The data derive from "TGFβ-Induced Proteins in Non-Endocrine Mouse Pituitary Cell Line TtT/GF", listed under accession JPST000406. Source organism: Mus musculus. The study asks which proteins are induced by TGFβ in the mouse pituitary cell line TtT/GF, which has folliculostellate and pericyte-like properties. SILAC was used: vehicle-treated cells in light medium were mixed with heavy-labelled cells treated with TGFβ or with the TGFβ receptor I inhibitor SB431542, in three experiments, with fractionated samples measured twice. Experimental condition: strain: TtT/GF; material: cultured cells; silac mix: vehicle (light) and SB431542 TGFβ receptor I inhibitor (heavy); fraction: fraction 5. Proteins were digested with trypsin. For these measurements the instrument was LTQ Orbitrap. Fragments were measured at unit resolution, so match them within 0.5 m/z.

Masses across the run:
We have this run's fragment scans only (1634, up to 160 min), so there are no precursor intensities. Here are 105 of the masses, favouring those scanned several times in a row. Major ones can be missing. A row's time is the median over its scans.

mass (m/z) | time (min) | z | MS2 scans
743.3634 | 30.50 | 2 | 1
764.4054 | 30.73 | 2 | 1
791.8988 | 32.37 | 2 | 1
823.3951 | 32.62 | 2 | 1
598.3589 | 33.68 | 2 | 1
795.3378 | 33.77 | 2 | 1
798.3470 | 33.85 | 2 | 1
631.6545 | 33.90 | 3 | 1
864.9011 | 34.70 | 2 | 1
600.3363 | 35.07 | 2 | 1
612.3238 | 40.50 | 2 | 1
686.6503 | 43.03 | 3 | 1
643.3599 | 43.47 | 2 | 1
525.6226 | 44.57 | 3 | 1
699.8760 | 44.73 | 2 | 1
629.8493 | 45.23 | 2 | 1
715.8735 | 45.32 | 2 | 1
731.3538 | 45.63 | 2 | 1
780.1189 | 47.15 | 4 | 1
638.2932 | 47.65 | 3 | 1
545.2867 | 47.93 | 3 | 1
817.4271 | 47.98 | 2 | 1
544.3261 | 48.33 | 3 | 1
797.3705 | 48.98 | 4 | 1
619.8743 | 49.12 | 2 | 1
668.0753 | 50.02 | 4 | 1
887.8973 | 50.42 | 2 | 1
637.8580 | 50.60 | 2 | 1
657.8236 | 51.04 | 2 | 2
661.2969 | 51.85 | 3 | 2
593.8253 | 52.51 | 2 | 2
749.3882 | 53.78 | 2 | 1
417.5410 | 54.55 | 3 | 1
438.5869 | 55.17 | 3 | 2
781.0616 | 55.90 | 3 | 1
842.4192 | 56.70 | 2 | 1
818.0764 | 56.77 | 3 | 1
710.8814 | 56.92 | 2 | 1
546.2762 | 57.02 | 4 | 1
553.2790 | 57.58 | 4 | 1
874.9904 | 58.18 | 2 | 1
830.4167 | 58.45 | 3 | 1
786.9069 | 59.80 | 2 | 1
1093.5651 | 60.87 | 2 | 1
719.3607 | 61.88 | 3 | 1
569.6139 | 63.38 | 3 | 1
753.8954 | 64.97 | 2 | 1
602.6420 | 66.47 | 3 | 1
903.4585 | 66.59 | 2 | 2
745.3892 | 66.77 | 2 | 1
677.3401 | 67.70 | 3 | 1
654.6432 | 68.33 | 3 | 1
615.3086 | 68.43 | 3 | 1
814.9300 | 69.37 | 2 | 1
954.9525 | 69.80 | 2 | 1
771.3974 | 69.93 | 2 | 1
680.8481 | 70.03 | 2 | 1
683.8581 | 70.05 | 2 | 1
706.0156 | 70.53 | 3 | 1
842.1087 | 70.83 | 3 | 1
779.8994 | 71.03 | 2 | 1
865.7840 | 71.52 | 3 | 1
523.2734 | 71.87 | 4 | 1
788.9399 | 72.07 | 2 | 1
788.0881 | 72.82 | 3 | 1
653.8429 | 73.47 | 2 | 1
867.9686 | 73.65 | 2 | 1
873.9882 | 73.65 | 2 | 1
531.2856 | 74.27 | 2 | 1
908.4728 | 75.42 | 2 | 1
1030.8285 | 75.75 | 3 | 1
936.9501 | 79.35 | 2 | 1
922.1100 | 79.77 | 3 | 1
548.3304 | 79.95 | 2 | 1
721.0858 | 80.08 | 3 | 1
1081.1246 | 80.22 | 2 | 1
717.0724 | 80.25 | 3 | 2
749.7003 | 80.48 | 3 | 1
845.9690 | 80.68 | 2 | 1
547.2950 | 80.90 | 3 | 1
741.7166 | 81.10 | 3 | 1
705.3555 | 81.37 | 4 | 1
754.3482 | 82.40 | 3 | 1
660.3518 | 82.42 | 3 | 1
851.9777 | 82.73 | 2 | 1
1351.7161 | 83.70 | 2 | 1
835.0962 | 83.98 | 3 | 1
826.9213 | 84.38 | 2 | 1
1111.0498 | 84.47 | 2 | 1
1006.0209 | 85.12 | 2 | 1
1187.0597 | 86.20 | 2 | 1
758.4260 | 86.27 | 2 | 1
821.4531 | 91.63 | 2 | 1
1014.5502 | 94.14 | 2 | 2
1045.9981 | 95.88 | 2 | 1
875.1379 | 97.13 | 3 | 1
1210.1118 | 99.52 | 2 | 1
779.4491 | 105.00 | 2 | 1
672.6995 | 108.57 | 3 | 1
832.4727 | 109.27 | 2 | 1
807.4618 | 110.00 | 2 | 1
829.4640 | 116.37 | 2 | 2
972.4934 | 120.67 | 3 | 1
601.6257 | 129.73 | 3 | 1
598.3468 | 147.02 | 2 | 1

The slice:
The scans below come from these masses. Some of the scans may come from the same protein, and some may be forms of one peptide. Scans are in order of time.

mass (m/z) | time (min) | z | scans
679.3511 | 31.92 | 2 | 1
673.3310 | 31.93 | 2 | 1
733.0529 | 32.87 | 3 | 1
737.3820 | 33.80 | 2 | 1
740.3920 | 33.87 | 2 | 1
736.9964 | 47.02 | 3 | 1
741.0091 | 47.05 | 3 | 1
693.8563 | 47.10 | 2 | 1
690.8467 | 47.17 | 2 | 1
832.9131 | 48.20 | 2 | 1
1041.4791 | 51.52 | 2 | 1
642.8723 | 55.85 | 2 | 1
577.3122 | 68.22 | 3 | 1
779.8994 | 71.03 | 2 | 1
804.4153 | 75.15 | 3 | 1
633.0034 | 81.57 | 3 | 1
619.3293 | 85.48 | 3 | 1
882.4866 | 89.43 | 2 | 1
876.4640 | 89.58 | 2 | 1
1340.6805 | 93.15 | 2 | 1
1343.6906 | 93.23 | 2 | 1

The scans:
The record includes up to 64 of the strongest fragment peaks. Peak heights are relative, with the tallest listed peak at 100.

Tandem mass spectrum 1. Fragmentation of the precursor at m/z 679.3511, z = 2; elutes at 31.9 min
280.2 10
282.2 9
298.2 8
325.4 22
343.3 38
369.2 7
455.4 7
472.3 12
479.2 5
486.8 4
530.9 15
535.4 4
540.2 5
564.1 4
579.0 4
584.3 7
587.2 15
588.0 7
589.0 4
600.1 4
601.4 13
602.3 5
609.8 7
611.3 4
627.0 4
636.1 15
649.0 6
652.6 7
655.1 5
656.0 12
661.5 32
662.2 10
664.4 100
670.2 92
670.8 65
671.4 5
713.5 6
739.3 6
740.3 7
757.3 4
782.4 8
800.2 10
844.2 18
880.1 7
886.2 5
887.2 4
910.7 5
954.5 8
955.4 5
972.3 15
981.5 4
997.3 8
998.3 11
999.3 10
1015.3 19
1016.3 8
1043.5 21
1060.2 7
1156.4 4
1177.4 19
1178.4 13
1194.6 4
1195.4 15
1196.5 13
Labelled peaks:
670.2: parent-H2O++
343.3: y2
1043.5: y8-NH3
1177.4: b10
587.2: y9++
636.1: y10++
530.9: y8++
1178.4: b10 iso1
601.4: y4
472.3: y3
280.2: b3-H2O
298.2: b3
740.3: b7-NH3
369.2: b4
584.3: y4-NH3
739.3: b7-H2O
602.3: y4 iso1
479.2: b5-H2O
611.3: b6-NH3
757.3: b7
Candidate: SPLAQMEEER(+6)R(+6)
Confidence: very high, 99%
Runners-up: n/a
Protein: Septin-7 (Septin7, O55131)

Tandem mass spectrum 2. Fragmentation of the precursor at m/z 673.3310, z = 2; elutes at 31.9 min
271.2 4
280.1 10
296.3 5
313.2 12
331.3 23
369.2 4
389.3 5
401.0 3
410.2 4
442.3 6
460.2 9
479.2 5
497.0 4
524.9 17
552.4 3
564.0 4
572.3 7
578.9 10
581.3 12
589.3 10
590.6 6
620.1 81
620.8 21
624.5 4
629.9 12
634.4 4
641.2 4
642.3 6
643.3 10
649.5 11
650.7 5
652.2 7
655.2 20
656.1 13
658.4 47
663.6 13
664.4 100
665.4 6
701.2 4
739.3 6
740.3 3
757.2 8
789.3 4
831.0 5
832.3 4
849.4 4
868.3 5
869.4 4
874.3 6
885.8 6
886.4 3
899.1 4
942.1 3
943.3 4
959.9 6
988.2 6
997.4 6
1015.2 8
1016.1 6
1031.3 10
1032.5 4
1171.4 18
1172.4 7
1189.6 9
Compared with scan 1, the neutral mass is about 12.04 Da lighter. Shared peaks include that scan's b4 and b7. Shifted by that mass, divided by the ion's charge: scan 1's y2 to 331.3, y3 to 460.2, y4 to 589.3, y8++ to 524.9, y9++ to 581.3.
Labelled peaks:
664.4: parent-H2O++
331.3: y2
620.8: y10-H2O++
1171.4: b10
524.9: y8++
313.2: y2-H2O
581.3: y9++
629.9: y10++
1031.3: y8-NH3
589.3: y4
280.1: b3-H2O
460.2: y3
1015.2: b9
757.2: b7
1172.4: b10 iso1
739.3: b7-H2O
1016.1: b9 iso1
997.4: b9-H2O
442.3: y3-H2O
479.2: b5-H2O
868.3: b8-H2O
369.2: b4
832.3: y6-NH3
701.2: y5-NH3
849.4: y6
886.4: b8
Candidate: SPLAQMEEERR
Confidence: very high, 99%
Runners-up: n/a
Protein: Septin-7 (Septin7, O55131)

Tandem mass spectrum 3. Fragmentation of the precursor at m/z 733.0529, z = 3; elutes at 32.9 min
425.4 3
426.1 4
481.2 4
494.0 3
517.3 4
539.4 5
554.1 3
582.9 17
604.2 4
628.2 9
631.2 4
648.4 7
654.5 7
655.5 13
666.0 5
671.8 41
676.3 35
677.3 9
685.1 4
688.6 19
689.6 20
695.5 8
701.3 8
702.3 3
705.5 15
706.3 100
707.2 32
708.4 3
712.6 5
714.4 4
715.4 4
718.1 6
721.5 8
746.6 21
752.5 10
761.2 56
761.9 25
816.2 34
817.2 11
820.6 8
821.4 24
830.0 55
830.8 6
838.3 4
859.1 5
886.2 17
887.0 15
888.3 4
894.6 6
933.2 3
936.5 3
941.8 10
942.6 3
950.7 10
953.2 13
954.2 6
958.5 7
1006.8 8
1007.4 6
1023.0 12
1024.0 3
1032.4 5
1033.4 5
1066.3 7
Labelled peaks:
706.3: y6
761.2: y13++
830.0: y14++
671.8: y17+++
676.3: b6
707.2: y6 iso1
821.4: y7
746.6: b13++
582.9: b10++
655.5: y11++
1023.0: b18++
950.7: y16++
752.5: y13-H2O++
677.3: b6 iso1
1006.8: y17++
958.5: b17++
894.6: b16++
859.1: b15++
539.4: b5
888.3: b8
481.2: y4
426.1: b4
Candidate: LALQLHPDR(+6)NPDDPQAQEK(+6)
Confidence: very high, 99%
Runners-up: n/a
Protein: DnaJ homolog subfamily B member 11 (Dnajb11, Q99KV1)

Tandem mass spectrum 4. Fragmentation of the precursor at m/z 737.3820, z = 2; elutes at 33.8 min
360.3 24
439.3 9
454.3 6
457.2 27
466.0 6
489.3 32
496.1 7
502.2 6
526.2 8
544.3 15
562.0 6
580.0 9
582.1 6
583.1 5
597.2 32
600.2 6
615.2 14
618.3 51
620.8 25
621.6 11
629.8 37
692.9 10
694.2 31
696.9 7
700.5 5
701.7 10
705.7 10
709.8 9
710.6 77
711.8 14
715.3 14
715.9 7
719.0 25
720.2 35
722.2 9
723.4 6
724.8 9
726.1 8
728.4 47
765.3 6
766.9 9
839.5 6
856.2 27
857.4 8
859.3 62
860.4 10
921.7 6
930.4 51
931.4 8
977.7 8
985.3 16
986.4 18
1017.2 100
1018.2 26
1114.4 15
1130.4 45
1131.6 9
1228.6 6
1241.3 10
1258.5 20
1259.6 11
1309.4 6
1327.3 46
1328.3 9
Labelled peaks:
1017.2: y9
859.3: y7
618.3: y5
930.4: y8
728.4: parent-H2O++
1327.3: b12
1130.4: y10
629.8: y11++
597.2: b6-H2O
489.3: y4
694.2: y12++
457.2: b4
856.2: b8
1018.2: y9 iso1
360.3: y3
1258.5: y11
985.3: b9
544.3: b5
1114.4: b10
615.2: b6
1259.6: y11 iso1
860.4: y7 iso1
1328.3: b12 iso1
439.3: b4-H2O
931.4: y8 iso1
857.4: b8 iso1
526.2: b5-H2O
1228.6: b11
1309.4: b12-H2O
600.2: y5-H2O
839.5: b8-NH3
466.0: y8++
Candidate: SQQLSALQEENVK
Confidence: very high, 99%
Runners-up: n/a
Protein: CAP-Gly domain-containing linker protein 1 (Clip1, Q922J3)

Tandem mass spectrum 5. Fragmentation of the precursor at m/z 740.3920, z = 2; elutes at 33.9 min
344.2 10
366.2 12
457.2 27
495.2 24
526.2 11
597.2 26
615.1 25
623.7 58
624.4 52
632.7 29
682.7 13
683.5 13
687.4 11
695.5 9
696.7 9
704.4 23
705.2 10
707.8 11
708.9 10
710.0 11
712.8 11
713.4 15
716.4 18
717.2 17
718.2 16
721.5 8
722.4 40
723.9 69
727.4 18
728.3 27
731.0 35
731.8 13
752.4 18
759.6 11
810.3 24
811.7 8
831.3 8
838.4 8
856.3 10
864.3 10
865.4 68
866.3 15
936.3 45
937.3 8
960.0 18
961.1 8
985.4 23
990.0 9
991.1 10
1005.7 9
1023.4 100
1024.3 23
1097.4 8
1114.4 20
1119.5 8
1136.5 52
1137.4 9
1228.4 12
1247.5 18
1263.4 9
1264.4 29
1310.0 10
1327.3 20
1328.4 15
Against scan 4, this peptide measures about 6.02 Da heavier. Shared peaks include scan 4's b4, b6, b8, b9, b10 and b11. Moved by the same mass: that scan's y3 to 366.2, y4 to 495.2, y5 to 624.4, y7 to 865.4, y8 to 936.3.
Labelled peaks:
1023.4: y9
865.4: y7
1136.5: y10
624.4: y5
936.3: y8
731.0: parent-H2O++
1264.4: y11
632.7: y11++
457.2: b4
728.3: b7
597.2: b6-H2O
615.1: b6
495.2: y4
985.4: b9
1024.3: y9 iso1
1114.4: b10
752.4: y6
866.3: y7 iso1
366.2: y3
1228.4: b11
526.2: b5-H2O
856.3: b8
344.2: b3
696.7: y12++
1137.4: y10 iso1
937.3: y8 iso1
1097.4: b10-NH3
838.4: b8-H2O
1119.5: y10-NH3
Candidate: SQQLSALQEENVK(+6)
Confidence: very high, 99%
Runners-up: n/a
Protein: CAP-Gly domain-containing linker protein 1 (Clip1, Q922J3)

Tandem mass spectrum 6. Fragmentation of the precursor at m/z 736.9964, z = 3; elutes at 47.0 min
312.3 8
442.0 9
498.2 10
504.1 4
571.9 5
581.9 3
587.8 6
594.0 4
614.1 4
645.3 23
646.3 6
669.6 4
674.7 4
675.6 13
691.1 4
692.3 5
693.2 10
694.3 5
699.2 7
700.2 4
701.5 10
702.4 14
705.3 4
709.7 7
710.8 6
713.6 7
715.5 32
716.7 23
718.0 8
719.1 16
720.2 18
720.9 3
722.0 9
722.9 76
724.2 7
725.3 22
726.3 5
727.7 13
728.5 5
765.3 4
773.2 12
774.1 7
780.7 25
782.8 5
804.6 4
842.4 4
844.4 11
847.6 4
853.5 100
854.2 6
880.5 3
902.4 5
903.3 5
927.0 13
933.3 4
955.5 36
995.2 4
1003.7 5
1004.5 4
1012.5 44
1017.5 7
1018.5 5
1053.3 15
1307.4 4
Labelled peaks:
853.5: y14++
722.9: y12++
1012.5: y17++
955.5: y16++
645.3: y5 or y11++
719.1: b12++
675.6: y17+++
927.0: y15++
773.2: y7
844.4: y14-H2O++
498.2: y4
312.3: y2
774.1: y7 iso1
782.8: b14++
1307.4: b11
504.1: b5
Candidate: NANGFPYREEEEGAFGEHR
Confidence: very high, 99%
Runners-up: n/a
Protein: Microtubule-associated protein 2 (Map2, P20357)

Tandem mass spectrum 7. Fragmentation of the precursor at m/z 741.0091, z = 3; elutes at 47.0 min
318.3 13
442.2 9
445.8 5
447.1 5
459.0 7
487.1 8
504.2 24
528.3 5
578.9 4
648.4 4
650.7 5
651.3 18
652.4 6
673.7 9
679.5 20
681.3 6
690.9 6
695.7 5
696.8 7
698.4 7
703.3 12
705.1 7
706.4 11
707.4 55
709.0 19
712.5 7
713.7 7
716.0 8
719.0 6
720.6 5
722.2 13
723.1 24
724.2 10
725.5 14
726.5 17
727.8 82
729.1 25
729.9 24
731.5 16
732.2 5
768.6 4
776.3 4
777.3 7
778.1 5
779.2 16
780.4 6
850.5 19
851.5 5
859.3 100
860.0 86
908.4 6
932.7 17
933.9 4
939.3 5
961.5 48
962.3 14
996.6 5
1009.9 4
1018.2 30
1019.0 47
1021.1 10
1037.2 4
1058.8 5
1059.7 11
Labelled peaks:
859.3: y14++ or b15++
961.5: y16++
504.2: y4 or b5
679.5: y17+++
850.5: b15-H2O++ or y14-H2O++
651.3: y5
722.2: b12++
318.3: y2
703.3: y18+++
1021.1: b18++
652.4: y5 iso1
528.3: b9++
Candidate: NANGFPYR(+6)EEEEGAFGEHR(+6)
Confidence: very high, 99%
Runners-up: n/a
Protein: Microtubule-associated protein 2 (Map2, P20357)

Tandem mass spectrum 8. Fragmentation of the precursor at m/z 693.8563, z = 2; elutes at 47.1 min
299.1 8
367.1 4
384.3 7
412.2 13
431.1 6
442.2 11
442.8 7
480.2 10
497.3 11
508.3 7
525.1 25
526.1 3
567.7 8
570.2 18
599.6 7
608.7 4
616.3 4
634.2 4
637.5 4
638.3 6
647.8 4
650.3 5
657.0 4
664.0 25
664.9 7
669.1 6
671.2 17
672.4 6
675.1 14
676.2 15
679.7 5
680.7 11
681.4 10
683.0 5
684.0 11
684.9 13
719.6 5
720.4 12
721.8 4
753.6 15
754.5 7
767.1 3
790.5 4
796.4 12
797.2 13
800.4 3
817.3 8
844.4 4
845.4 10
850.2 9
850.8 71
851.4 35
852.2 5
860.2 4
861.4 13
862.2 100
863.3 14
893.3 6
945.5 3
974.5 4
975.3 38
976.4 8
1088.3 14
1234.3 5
Labelled peaks:
862.2: y6
975.3: y7
525.1: b5
570.2: y4
671.2: b6-NH3
1088.3: y8 or b9-NH3
863.3: y6 iso1
412.2: b4
684.9: parent-H2O++
497.3: a5
442.2: y3
976.4: y7 iso1
817.3: b7
299.1: b3
384.3: a4
508.3: b5-NH3
672.4: b6-NH3 iso1
1234.3: b10
844.4: y6-H2O
608.7: y9++
945.5: b8
526.1: b5 iso1
800.4: b7-NH3
Candidate: LGQLIYEQC(cam)EK(+6)
Confidence: very high, 99%
Runners-up: n/a
Protein: Mixed lineage kinase domain-like protein (Mlkl, Q9D2Y4)

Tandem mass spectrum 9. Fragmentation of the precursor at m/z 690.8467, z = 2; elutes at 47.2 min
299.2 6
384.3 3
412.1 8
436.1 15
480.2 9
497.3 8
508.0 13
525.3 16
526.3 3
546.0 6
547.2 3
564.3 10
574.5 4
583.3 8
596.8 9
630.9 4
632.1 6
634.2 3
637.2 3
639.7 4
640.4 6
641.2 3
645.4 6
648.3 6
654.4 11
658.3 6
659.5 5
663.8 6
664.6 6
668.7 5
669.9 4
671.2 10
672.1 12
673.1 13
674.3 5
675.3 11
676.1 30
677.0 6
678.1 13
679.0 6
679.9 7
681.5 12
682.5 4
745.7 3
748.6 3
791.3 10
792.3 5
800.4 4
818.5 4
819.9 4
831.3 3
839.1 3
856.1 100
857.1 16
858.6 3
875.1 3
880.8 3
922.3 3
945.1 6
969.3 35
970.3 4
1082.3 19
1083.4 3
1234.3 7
Against scan 8, this peptide measures about 6.02 Da lighter. The peaks in common include scan 8's b3, b4, b5 and b10. Moved by the same mass: that scan's y3 to 436.1, y4 to 564.3, y6 to 856.1, y7 to 969.3.
Labelled peaks:
856.1: y6
969.3: y7
676.1: y5-NH3
1082.3: y8
525.3: b5
857.1: y6 iso1
436.1: y3
675.3: y5-H2O
671.2: b6-NH3
564.3: y4
596.8: y9-H2O++
497.3: a5
412.1: b4
1234.3: b10
299.2: b3
677.0: y5-NH3 iso1
970.3: y7 iso1
800.4: b7-NH3
1083.4: y8 iso1
526.3: b5 iso1
Candidate: LGQLIYEQC(cam)EK
Confidence: very high, 99%
Runners-up: n/a
Protein: Mixed lineage kinase domain-like protein (Mlkl, Q9D2Y4)

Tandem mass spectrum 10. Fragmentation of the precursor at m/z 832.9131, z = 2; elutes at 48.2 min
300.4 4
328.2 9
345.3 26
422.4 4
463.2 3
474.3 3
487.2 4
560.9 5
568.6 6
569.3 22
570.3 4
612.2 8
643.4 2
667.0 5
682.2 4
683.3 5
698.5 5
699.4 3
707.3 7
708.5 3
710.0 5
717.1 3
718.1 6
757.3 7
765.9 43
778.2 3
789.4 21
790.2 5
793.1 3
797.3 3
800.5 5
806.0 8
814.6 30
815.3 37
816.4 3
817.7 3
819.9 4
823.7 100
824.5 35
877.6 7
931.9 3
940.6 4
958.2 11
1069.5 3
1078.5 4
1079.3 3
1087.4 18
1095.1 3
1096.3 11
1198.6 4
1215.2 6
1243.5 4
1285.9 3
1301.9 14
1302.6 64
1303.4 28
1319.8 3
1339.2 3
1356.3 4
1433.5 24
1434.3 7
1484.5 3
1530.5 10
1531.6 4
Labelled peaks:
823.7: parent-H2O++
1302.6: y10
765.9: y12++
1303.4: y10 iso1
345.3: b3-H2O or b6-H2O++
1433.5: y11
569.3: y4
1087.4: y8
958.2: y7
1096.3: b9
1530.5: y12
1434.3: y11 iso1
707.3: b6
1243.5: b10
1078.5: b9-H2O
1531.6: y12 iso1
570.3: y4 iso1
1356.3: b11
1198.6: y9-NH3
1069.5: y8-H2O
1484.5: b12
Candidate: K(+6)PMSQEEMEFIQR(+6)
Confidence: very high, 99%
Runners-up: n/a
Protein: Alpha-ketoglutarate dehydrogenase component 4 (Kgd4, Q9CQX8)

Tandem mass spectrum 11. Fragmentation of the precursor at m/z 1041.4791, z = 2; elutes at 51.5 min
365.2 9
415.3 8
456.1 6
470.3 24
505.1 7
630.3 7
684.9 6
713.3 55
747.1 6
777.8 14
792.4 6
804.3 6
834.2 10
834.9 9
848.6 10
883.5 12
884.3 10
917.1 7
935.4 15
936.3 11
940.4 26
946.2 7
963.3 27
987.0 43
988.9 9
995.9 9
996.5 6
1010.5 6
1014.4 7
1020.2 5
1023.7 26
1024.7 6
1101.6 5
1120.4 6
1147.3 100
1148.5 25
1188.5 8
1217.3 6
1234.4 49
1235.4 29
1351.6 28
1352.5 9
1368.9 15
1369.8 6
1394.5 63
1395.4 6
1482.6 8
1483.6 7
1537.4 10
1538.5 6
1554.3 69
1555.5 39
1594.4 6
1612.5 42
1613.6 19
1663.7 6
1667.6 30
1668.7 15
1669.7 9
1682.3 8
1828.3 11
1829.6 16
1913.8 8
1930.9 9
Labelled peaks:
1147.3: y10
1554.3: y13
1394.5: y12
713.3: y6
1234.4: y11
1612.5: b14
1555.5: y13 iso1
1667.6: y14
1235.4: y11 iso1
1351.6: b12-H2O
963.3: y8
940.4: y16++
1148.5: y10 iso1
470.3: y4
1613.6: b14 iso1
1668.7: y14 iso1
935.4: b8
777.8: y13++
936.3: b8 iso1
848.6: b7
1537.4: y13-NH3
834.2: y14++
365.2: y3-H2O
1352.5: b12-H2O iso1
1188.5: b11-H2O
415.3: b4
917.1: b8-H2O
1014.4: b9-H2O
946.2: y8-NH3
1538.5: y13-NH3 iso1
1395.4: y12 iso1
1217.3: y11-NH3
1101.6: b10-H2O
Candidate: TTIVIC(cam)C(cam)SPSSYNESETK(+6)
Confidence: very high, 99%
Runners-up: n/a
Protein: Kinesin-1 heavy chain (Kif5b, Q61768)

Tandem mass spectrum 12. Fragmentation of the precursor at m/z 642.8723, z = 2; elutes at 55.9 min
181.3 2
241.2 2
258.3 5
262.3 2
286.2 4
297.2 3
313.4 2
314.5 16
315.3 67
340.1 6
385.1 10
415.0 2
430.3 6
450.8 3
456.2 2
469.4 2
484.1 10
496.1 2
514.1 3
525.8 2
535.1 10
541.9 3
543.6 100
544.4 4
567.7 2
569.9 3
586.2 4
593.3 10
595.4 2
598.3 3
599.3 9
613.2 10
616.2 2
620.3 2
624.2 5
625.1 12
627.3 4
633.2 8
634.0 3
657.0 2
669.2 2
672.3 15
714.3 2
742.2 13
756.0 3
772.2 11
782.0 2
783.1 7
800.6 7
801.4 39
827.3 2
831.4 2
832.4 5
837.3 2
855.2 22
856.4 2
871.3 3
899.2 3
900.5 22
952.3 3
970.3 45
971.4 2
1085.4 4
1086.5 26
Labelled peaks:
543.6: y8++
315.3: y2
970.3: b8
801.4: y6
1086.5: y8
855.2: b7
900.5: y7
672.3: y5
742.2: b6
385.1: b3
484.1: b4
593.3: y9++
613.2: b5
430.3: y3
450.8: y7++
297.2: y2-H2O
952.3: b8-H2O
971.4: b8 iso1
456.2: a4
595.4: b5-H2O
Candidate: VVWVEEIDK(+6)R(+6)
Confidence: low, 50%
Runners-up: VVWVEELDK(+6)R(+6), low, 50%
Protein: ATP-dependent RNA helicase DDX3X (Ddx3x, Q62167) (or a close relative)

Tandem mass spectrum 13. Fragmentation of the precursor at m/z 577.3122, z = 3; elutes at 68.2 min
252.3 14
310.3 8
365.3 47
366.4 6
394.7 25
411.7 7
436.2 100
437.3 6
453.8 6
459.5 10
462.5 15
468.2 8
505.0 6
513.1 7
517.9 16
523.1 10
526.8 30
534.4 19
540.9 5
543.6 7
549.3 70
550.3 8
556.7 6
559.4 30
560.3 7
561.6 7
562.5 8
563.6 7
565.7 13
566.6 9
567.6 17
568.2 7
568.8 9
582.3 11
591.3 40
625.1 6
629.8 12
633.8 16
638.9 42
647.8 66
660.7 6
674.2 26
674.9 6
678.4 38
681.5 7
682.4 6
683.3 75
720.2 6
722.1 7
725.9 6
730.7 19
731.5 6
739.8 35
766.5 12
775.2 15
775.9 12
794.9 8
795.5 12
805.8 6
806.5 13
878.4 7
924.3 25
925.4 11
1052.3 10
Labelled peaks:
436.2: y4
683.3: b13++
549.3: y5
647.8: b12++
365.3: y3
638.9: b12-H2O++
591.3: b11++
678.4: y6
739.8: b14++
526.8: b10++
924.3: b9
517.9: b10-H2O++
462.5: b9++
775.2: b15++
252.3: y2
806.5: y7
766.5: b15-H2O++
795.5: b8
925.4: b9 iso1
582.3: b11-H2O++
1052.3: b10
550.3: y5 iso1
453.8: b9-H2O++
437.3: y4 iso1
366.4: y3 iso1
Candidate: ATSHVGEIEQELALAR(+6)
Confidence: very high, 99%
Runners-up: n/a
Protein: CAP-Gly domain-containing linker protein 1 (Clip1, Q922J3)

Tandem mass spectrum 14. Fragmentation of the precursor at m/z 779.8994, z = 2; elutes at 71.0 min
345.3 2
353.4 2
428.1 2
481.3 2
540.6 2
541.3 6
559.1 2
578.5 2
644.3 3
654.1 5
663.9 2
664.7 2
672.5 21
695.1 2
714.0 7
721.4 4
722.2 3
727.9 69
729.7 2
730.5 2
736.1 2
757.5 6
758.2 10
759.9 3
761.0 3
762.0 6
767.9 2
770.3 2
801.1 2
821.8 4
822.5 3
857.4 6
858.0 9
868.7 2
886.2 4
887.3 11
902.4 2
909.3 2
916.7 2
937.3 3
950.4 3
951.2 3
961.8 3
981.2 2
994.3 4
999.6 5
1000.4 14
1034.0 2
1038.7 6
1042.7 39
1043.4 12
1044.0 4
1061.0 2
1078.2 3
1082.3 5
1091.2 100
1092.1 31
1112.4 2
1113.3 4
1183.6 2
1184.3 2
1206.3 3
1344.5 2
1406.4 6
Labelled peaks:
672.5: b6 or y11++
1000.4: y8
887.3: y7
758.2: y6
1406.4: b12
541.3: b5-H2O
654.1: b6-H2O
1206.3: b10
481.3: y4
428.1: b4-H2O
559.1: b5
Candidate: TIC(cam)AILENYQAEK(+6)
Confidence: very high, 99%
Runners-up: n/a
Protein: Serine--tRNA ligase, cytoplasmic (Sars1, P26638)

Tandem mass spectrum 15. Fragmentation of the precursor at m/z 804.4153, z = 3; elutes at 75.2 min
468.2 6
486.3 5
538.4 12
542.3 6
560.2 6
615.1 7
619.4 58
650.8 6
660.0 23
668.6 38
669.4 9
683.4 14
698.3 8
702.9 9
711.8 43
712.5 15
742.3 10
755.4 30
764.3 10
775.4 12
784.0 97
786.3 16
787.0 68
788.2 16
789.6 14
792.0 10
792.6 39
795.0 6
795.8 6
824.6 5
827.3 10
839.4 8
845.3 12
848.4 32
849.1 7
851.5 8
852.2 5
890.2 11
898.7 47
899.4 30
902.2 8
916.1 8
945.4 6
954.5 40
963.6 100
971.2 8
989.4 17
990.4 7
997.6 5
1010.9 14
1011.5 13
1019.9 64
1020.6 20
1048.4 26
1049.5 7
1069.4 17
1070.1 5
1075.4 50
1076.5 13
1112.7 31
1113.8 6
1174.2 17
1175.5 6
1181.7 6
Labelled peaks:
963.6: y17++
784.0: y14++
1019.9: y18++
619.4: y10++
1075.4: y9
898.7: y16++
711.8: y12++
668.6: b13++
848.4: y15++
755.4: y13++
989.4: b10
1174.2: b12
1069.4: y19++
683.4: y11++
1076.5: y9 iso1
845.3: b8
538.4: y9++
764.3: y6
827.3: b8-H2O
702.9: y12-H2O++
902.2: b9
698.3: b7-H2O
839.4: y15-H2O++
971.2: b10-H2O
990.4: b10 iso1
615.1: b6
468.2: b5-H2O
824.6: b16++
Candidate: GSEVLETEGSGQR(+6)PTLTTFFSR(+6)
Confidence: very high, 99%
Runners-up: n/a
Protein: Leukosialin (Spn, P15702)

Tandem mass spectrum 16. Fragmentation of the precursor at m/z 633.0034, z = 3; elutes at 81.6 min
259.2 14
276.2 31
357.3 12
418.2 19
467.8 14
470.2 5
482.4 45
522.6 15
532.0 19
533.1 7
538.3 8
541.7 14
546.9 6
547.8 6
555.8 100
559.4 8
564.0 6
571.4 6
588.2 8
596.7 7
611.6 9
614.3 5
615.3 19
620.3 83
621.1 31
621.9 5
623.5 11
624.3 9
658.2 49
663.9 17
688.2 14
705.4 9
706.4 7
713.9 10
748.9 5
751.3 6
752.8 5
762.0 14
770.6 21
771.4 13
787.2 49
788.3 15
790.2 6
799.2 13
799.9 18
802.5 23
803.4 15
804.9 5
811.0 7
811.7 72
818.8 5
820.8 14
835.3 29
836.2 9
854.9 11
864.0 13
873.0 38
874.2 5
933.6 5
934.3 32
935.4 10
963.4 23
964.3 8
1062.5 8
Labelled peaks:
555.8: y11++
620.3: y12++
658.2: b6
787.2: b7
835.3: y16++
663.9: y13++
788.3: b7 iso1
762.0: y15-H2O++
357.3: b3
623.5: b13++
571.4: b5
546.9: y11-H2O++
564.0: b12-H2O++
470.2: b4
614.3: b13-H2O++
Candidate: VEKITSEGGDGATKYITK
Confidence: high, 90%
Runners-up: n/a
Protein: Neurofilament medium polypeptide (Nefm, P08553)

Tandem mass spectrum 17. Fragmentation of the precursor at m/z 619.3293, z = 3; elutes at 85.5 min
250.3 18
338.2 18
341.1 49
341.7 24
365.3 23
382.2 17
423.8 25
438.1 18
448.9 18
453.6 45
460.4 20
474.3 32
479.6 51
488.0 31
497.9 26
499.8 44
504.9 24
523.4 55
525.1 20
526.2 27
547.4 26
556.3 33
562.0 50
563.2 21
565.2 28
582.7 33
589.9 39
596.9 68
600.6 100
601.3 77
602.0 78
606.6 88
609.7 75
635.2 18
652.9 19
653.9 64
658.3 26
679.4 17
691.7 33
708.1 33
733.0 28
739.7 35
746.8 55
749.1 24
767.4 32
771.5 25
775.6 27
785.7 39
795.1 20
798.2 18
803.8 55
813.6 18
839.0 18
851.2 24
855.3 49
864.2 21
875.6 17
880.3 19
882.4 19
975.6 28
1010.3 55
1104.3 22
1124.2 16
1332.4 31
Labelled peaks:
602.0: b11++
653.9: y5
746.8: b13++
1010.3: y8
803.8: b14++
562.0: y9++
767.4: y6
975.6: b9
423.8: b8++
749.1: y6-H2O
365.3: y3
864.2: y7-NH3
525.1: y4
Candidate: AHLLAQVIENLEC(cam)DPK(+6)
Confidence: very high, 99%
Runners-up: n/a
Protein: m7GpppX diphosphatase (Dcps, Q9DAR7)

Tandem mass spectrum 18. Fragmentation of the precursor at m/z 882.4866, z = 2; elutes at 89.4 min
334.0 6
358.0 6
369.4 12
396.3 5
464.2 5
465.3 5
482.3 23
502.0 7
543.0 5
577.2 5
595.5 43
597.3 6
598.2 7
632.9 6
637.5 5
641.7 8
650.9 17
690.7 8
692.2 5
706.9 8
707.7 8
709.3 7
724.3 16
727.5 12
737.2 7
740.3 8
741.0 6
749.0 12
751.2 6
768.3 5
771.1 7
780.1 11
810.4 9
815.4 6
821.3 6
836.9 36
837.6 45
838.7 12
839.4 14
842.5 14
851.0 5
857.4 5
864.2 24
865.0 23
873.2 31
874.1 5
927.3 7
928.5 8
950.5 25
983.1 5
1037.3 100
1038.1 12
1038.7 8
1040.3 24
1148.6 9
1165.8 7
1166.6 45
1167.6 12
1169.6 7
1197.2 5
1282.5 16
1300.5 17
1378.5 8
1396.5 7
Labelled peaks:
1037.3: y9
1166.6: y10
837.6: y7
595.5: y5
873.2: parent-H2O++
950.5: y8
1040.3: b10
482.3: y4
1300.5: y11
650.9: y11++
724.3: y6
1282.5: b12
727.5: b7
369.4: y3
1167.6: y10 iso1
749.0: b14++
838.7: y7 iso1
1148.6: y10-H2O
1378.5: b13-NH3
598.2: b6
709.3: b7-H2O
927.3: b9
1169.6: b11
465.3: y4-NH3
Candidate: GFGSDK(+6)ESILELITSR(+6)
Confidence: very high, 99%
Runners-up: n/a
Protein: Annexin A6 (Anxa6, P14824)

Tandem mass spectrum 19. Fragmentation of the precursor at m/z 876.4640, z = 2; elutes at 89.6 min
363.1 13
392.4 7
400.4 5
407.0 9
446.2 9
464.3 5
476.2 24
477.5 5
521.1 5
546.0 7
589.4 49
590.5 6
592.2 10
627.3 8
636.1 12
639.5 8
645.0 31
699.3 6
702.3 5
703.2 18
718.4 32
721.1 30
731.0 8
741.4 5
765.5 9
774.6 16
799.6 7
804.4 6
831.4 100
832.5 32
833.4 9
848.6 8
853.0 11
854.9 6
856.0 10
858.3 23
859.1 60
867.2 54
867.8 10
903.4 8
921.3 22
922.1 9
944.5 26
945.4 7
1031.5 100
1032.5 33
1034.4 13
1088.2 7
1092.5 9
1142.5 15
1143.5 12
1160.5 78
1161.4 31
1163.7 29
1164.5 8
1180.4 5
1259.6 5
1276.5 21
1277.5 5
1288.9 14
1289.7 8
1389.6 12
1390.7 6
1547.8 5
Labelled peaks:
1031.5: y9
831.4: y7
1160.5: y10
867.2: parent-H2O++
589.4: y5
1032.5: y9 iso1
718.4: y6
832.5: y7 iso1
1161.4: y10 iso1
645.0: y11++
721.1: b7
944.5: y8
476.2: y4
921.3: b9
1276.5: b12
703.2: b7-H2O
774.6: y14++
1142.5: y10-H2O
363.1: y3
1034.4: b10
1389.6: b13
592.2: b6
765.5: y14-H2O++
446.2: b5-H2O
903.4: b9-H2O
945.4: y8 iso1
590.5: y5 iso1
1390.7: b13 iso1
1547.8: y14
702.3: y12++
1277.5: b12 iso1
1259.6: b12-NH3
Candidate: GFGSDKESILELITSR
Confidence: very high, 99%
Runners-up: n/a
Protein: Annexin A6 (Anxa6, P14824)

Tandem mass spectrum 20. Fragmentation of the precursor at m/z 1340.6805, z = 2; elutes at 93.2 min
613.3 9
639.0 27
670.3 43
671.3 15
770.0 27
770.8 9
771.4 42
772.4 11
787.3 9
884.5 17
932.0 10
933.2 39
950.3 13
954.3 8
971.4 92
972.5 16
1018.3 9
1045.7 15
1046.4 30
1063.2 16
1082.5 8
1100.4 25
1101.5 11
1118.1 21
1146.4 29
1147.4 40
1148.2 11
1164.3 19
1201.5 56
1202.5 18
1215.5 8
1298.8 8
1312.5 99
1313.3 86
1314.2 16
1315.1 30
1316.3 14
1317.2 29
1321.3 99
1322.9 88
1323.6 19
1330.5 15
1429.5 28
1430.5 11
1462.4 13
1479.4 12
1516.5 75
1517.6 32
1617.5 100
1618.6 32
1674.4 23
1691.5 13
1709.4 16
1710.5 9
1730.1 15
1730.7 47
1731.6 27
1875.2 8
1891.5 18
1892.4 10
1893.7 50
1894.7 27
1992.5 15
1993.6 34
Labelled peaks:
1617.5: y16
971.4: y10
1516.5: y15
1201.5: y12
1893.7: y18
1730.7: y17
670.3: y7
771.4: y8
1147.4: b11-NH3
933.2: b9-NH3
1517.6: y15 iso1
1618.6: y16 iso1
1046.4: b10-NH3
1146.4: b11-H2O
1429.5: y14
1731.6: y17 iso1
1894.7: y18 iso1
770.0: b8-NH3
1100.4: y11
1164.3: b11
1202.5: y12 iso1
884.5: y9
972.5: y10 iso1
1063.2: b10
671.3: y7 iso1
1330.5: y13
1462.4: b14-NH3
950.3: b9
1479.4: b14
772.4: y8 iso1
1430.5: y14 iso1
1101.5: y11 iso1
613.3: y6
787.3: b8
954.3: y10-NH3
1082.5: y11-H2O
Candidate: QGAAC(cam)SVLYLTSVETESLTGPQAVAK
Confidence: very high, 99%
Runners-up: n/a
Protein: Tensin-2 (Tns2, Q8CGB6)

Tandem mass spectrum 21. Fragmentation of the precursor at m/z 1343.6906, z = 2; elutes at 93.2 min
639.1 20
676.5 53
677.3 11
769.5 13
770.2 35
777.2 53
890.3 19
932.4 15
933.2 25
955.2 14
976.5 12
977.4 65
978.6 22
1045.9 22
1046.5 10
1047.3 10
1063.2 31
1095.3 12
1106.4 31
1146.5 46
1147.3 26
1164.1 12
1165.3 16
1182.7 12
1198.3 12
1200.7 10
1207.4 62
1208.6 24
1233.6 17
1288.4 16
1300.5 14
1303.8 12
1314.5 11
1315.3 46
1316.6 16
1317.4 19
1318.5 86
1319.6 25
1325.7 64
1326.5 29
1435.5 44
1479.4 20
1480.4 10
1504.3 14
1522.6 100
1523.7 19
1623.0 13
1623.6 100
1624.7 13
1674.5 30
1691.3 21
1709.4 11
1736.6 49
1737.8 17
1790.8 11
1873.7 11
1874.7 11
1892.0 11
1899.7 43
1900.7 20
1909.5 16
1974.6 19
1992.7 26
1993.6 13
Relative to scan 20, the neutral mass is about 6.02 Da heavier. The peaks in common include that scan's b10 and b14. Moved by the same mass: scan 20's y8 to 777.2, y9 to 890.3, y10 to 977.4, y11 to 1106.4, y12 to 1207.4.
Labelled peaks:
1522.6: y15
1623.6: y16
977.4: y10
1207.4: y12
777.2: y8
1736.6: y17
1435.5: y14
1899.7: y18
770.2: b8-NH3
1106.4: y11
1063.2: b10
1992.7: b19-H2O
933.2: b9-NH3
978.6: y10 iso1
1479.4: b14
1900.7: y18 iso1
1523.7: y15 iso1
890.3: y9
1737.8: y17 iso1
1624.7: y16 iso1
1993.6: b19-H2O iso1
1480.4: b14 iso1
Candidate: QGAAC(cam)SVLYLTSVETESLTGPQAVAK(+6)
Confidence: high, 90%
Runners-up: n/a
Protein: Tensin-2 (Tns2, Q8CGB6)

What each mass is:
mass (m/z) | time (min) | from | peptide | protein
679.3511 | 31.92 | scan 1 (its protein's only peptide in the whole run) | SPLAQMEEER(+6)R(+6) | Septin7 (rests on one peptide)
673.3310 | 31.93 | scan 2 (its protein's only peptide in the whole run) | SPLAQMEEERR | Septin7 (rests on one peptide)
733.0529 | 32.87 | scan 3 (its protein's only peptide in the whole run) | LALQLHPDR(+6)NPDDPQAQEK(+6) | Dnajb11 (rests on one peptide)
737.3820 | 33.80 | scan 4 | SQQLSALQEENVK | Clip1
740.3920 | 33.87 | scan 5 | SQQLSALQEENVK(+6) | Clip1
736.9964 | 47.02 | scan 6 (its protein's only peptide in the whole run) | NANGFPYREEEEGAFGEHR | Map2 (rests on one peptide)
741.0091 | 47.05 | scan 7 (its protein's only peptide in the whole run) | NANGFPYR(+6)EEEEGAFGEHR(+6) | Map2 (rests on one peptide)
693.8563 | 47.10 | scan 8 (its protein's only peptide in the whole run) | LGQLIYEQC(cam)EK(+6) | Mlkl (rests on one peptide)
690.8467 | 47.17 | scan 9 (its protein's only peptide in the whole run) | LGQLIYEQC(cam)EK | Mlkl (rests on one peptide)
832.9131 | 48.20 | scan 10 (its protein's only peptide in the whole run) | K(+6)PMSQEEMEFIQR(+6) | Kgd4 (rests on one peptide)
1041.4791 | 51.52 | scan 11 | TTIVIC(cam)C(cam)SPSSYNESETK(+6) | Kif5b
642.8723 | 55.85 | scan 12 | VVWVEEIDK(+6)R(+6) (I or L uncertain) | Ddx3x (or a close relative)
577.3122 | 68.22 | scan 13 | ATSHVGEIEQELALAR(+6) | Clip1
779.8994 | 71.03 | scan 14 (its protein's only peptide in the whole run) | TIC(cam)AILENYQAEK(+6) | Sars1 (rests on one peptide)
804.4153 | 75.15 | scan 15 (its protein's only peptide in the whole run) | GSEVLETEGSGQR(+6)PTLTTFFSR(+6) | Spn (rests on one peptide)
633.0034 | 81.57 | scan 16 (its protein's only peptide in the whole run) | VEKITSEGGDGATKYITK | Nefm (rests on one peptide)
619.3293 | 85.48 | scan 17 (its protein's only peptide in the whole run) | AHLLAQVIENLEC(cam)DPK(+6) | Dcps (rests on one peptide)
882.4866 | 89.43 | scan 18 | GFGSDK(+6)ESILELITSR(+6) | Anxa6
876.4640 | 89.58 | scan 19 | GFGSDKESILELITSR | Anxa6
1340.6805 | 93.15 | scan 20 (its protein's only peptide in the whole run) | QGAAC(cam)SVLYLTSVETESLTGPQAVAK | Tns2 (rests on one peptide)
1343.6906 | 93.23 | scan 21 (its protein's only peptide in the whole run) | QGAAC(cam)SVLYLTSVETESLTGPQAVAK(+6) | Tns2 (rests on one peptide)

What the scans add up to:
- Scans 4, 5 and 13: 2 peptides of CAP-Gly domain-containing linker protein 1 (Clip1, Q922J3). These scans cover residues 380-395 and 1122-1134 of its 1391 residues.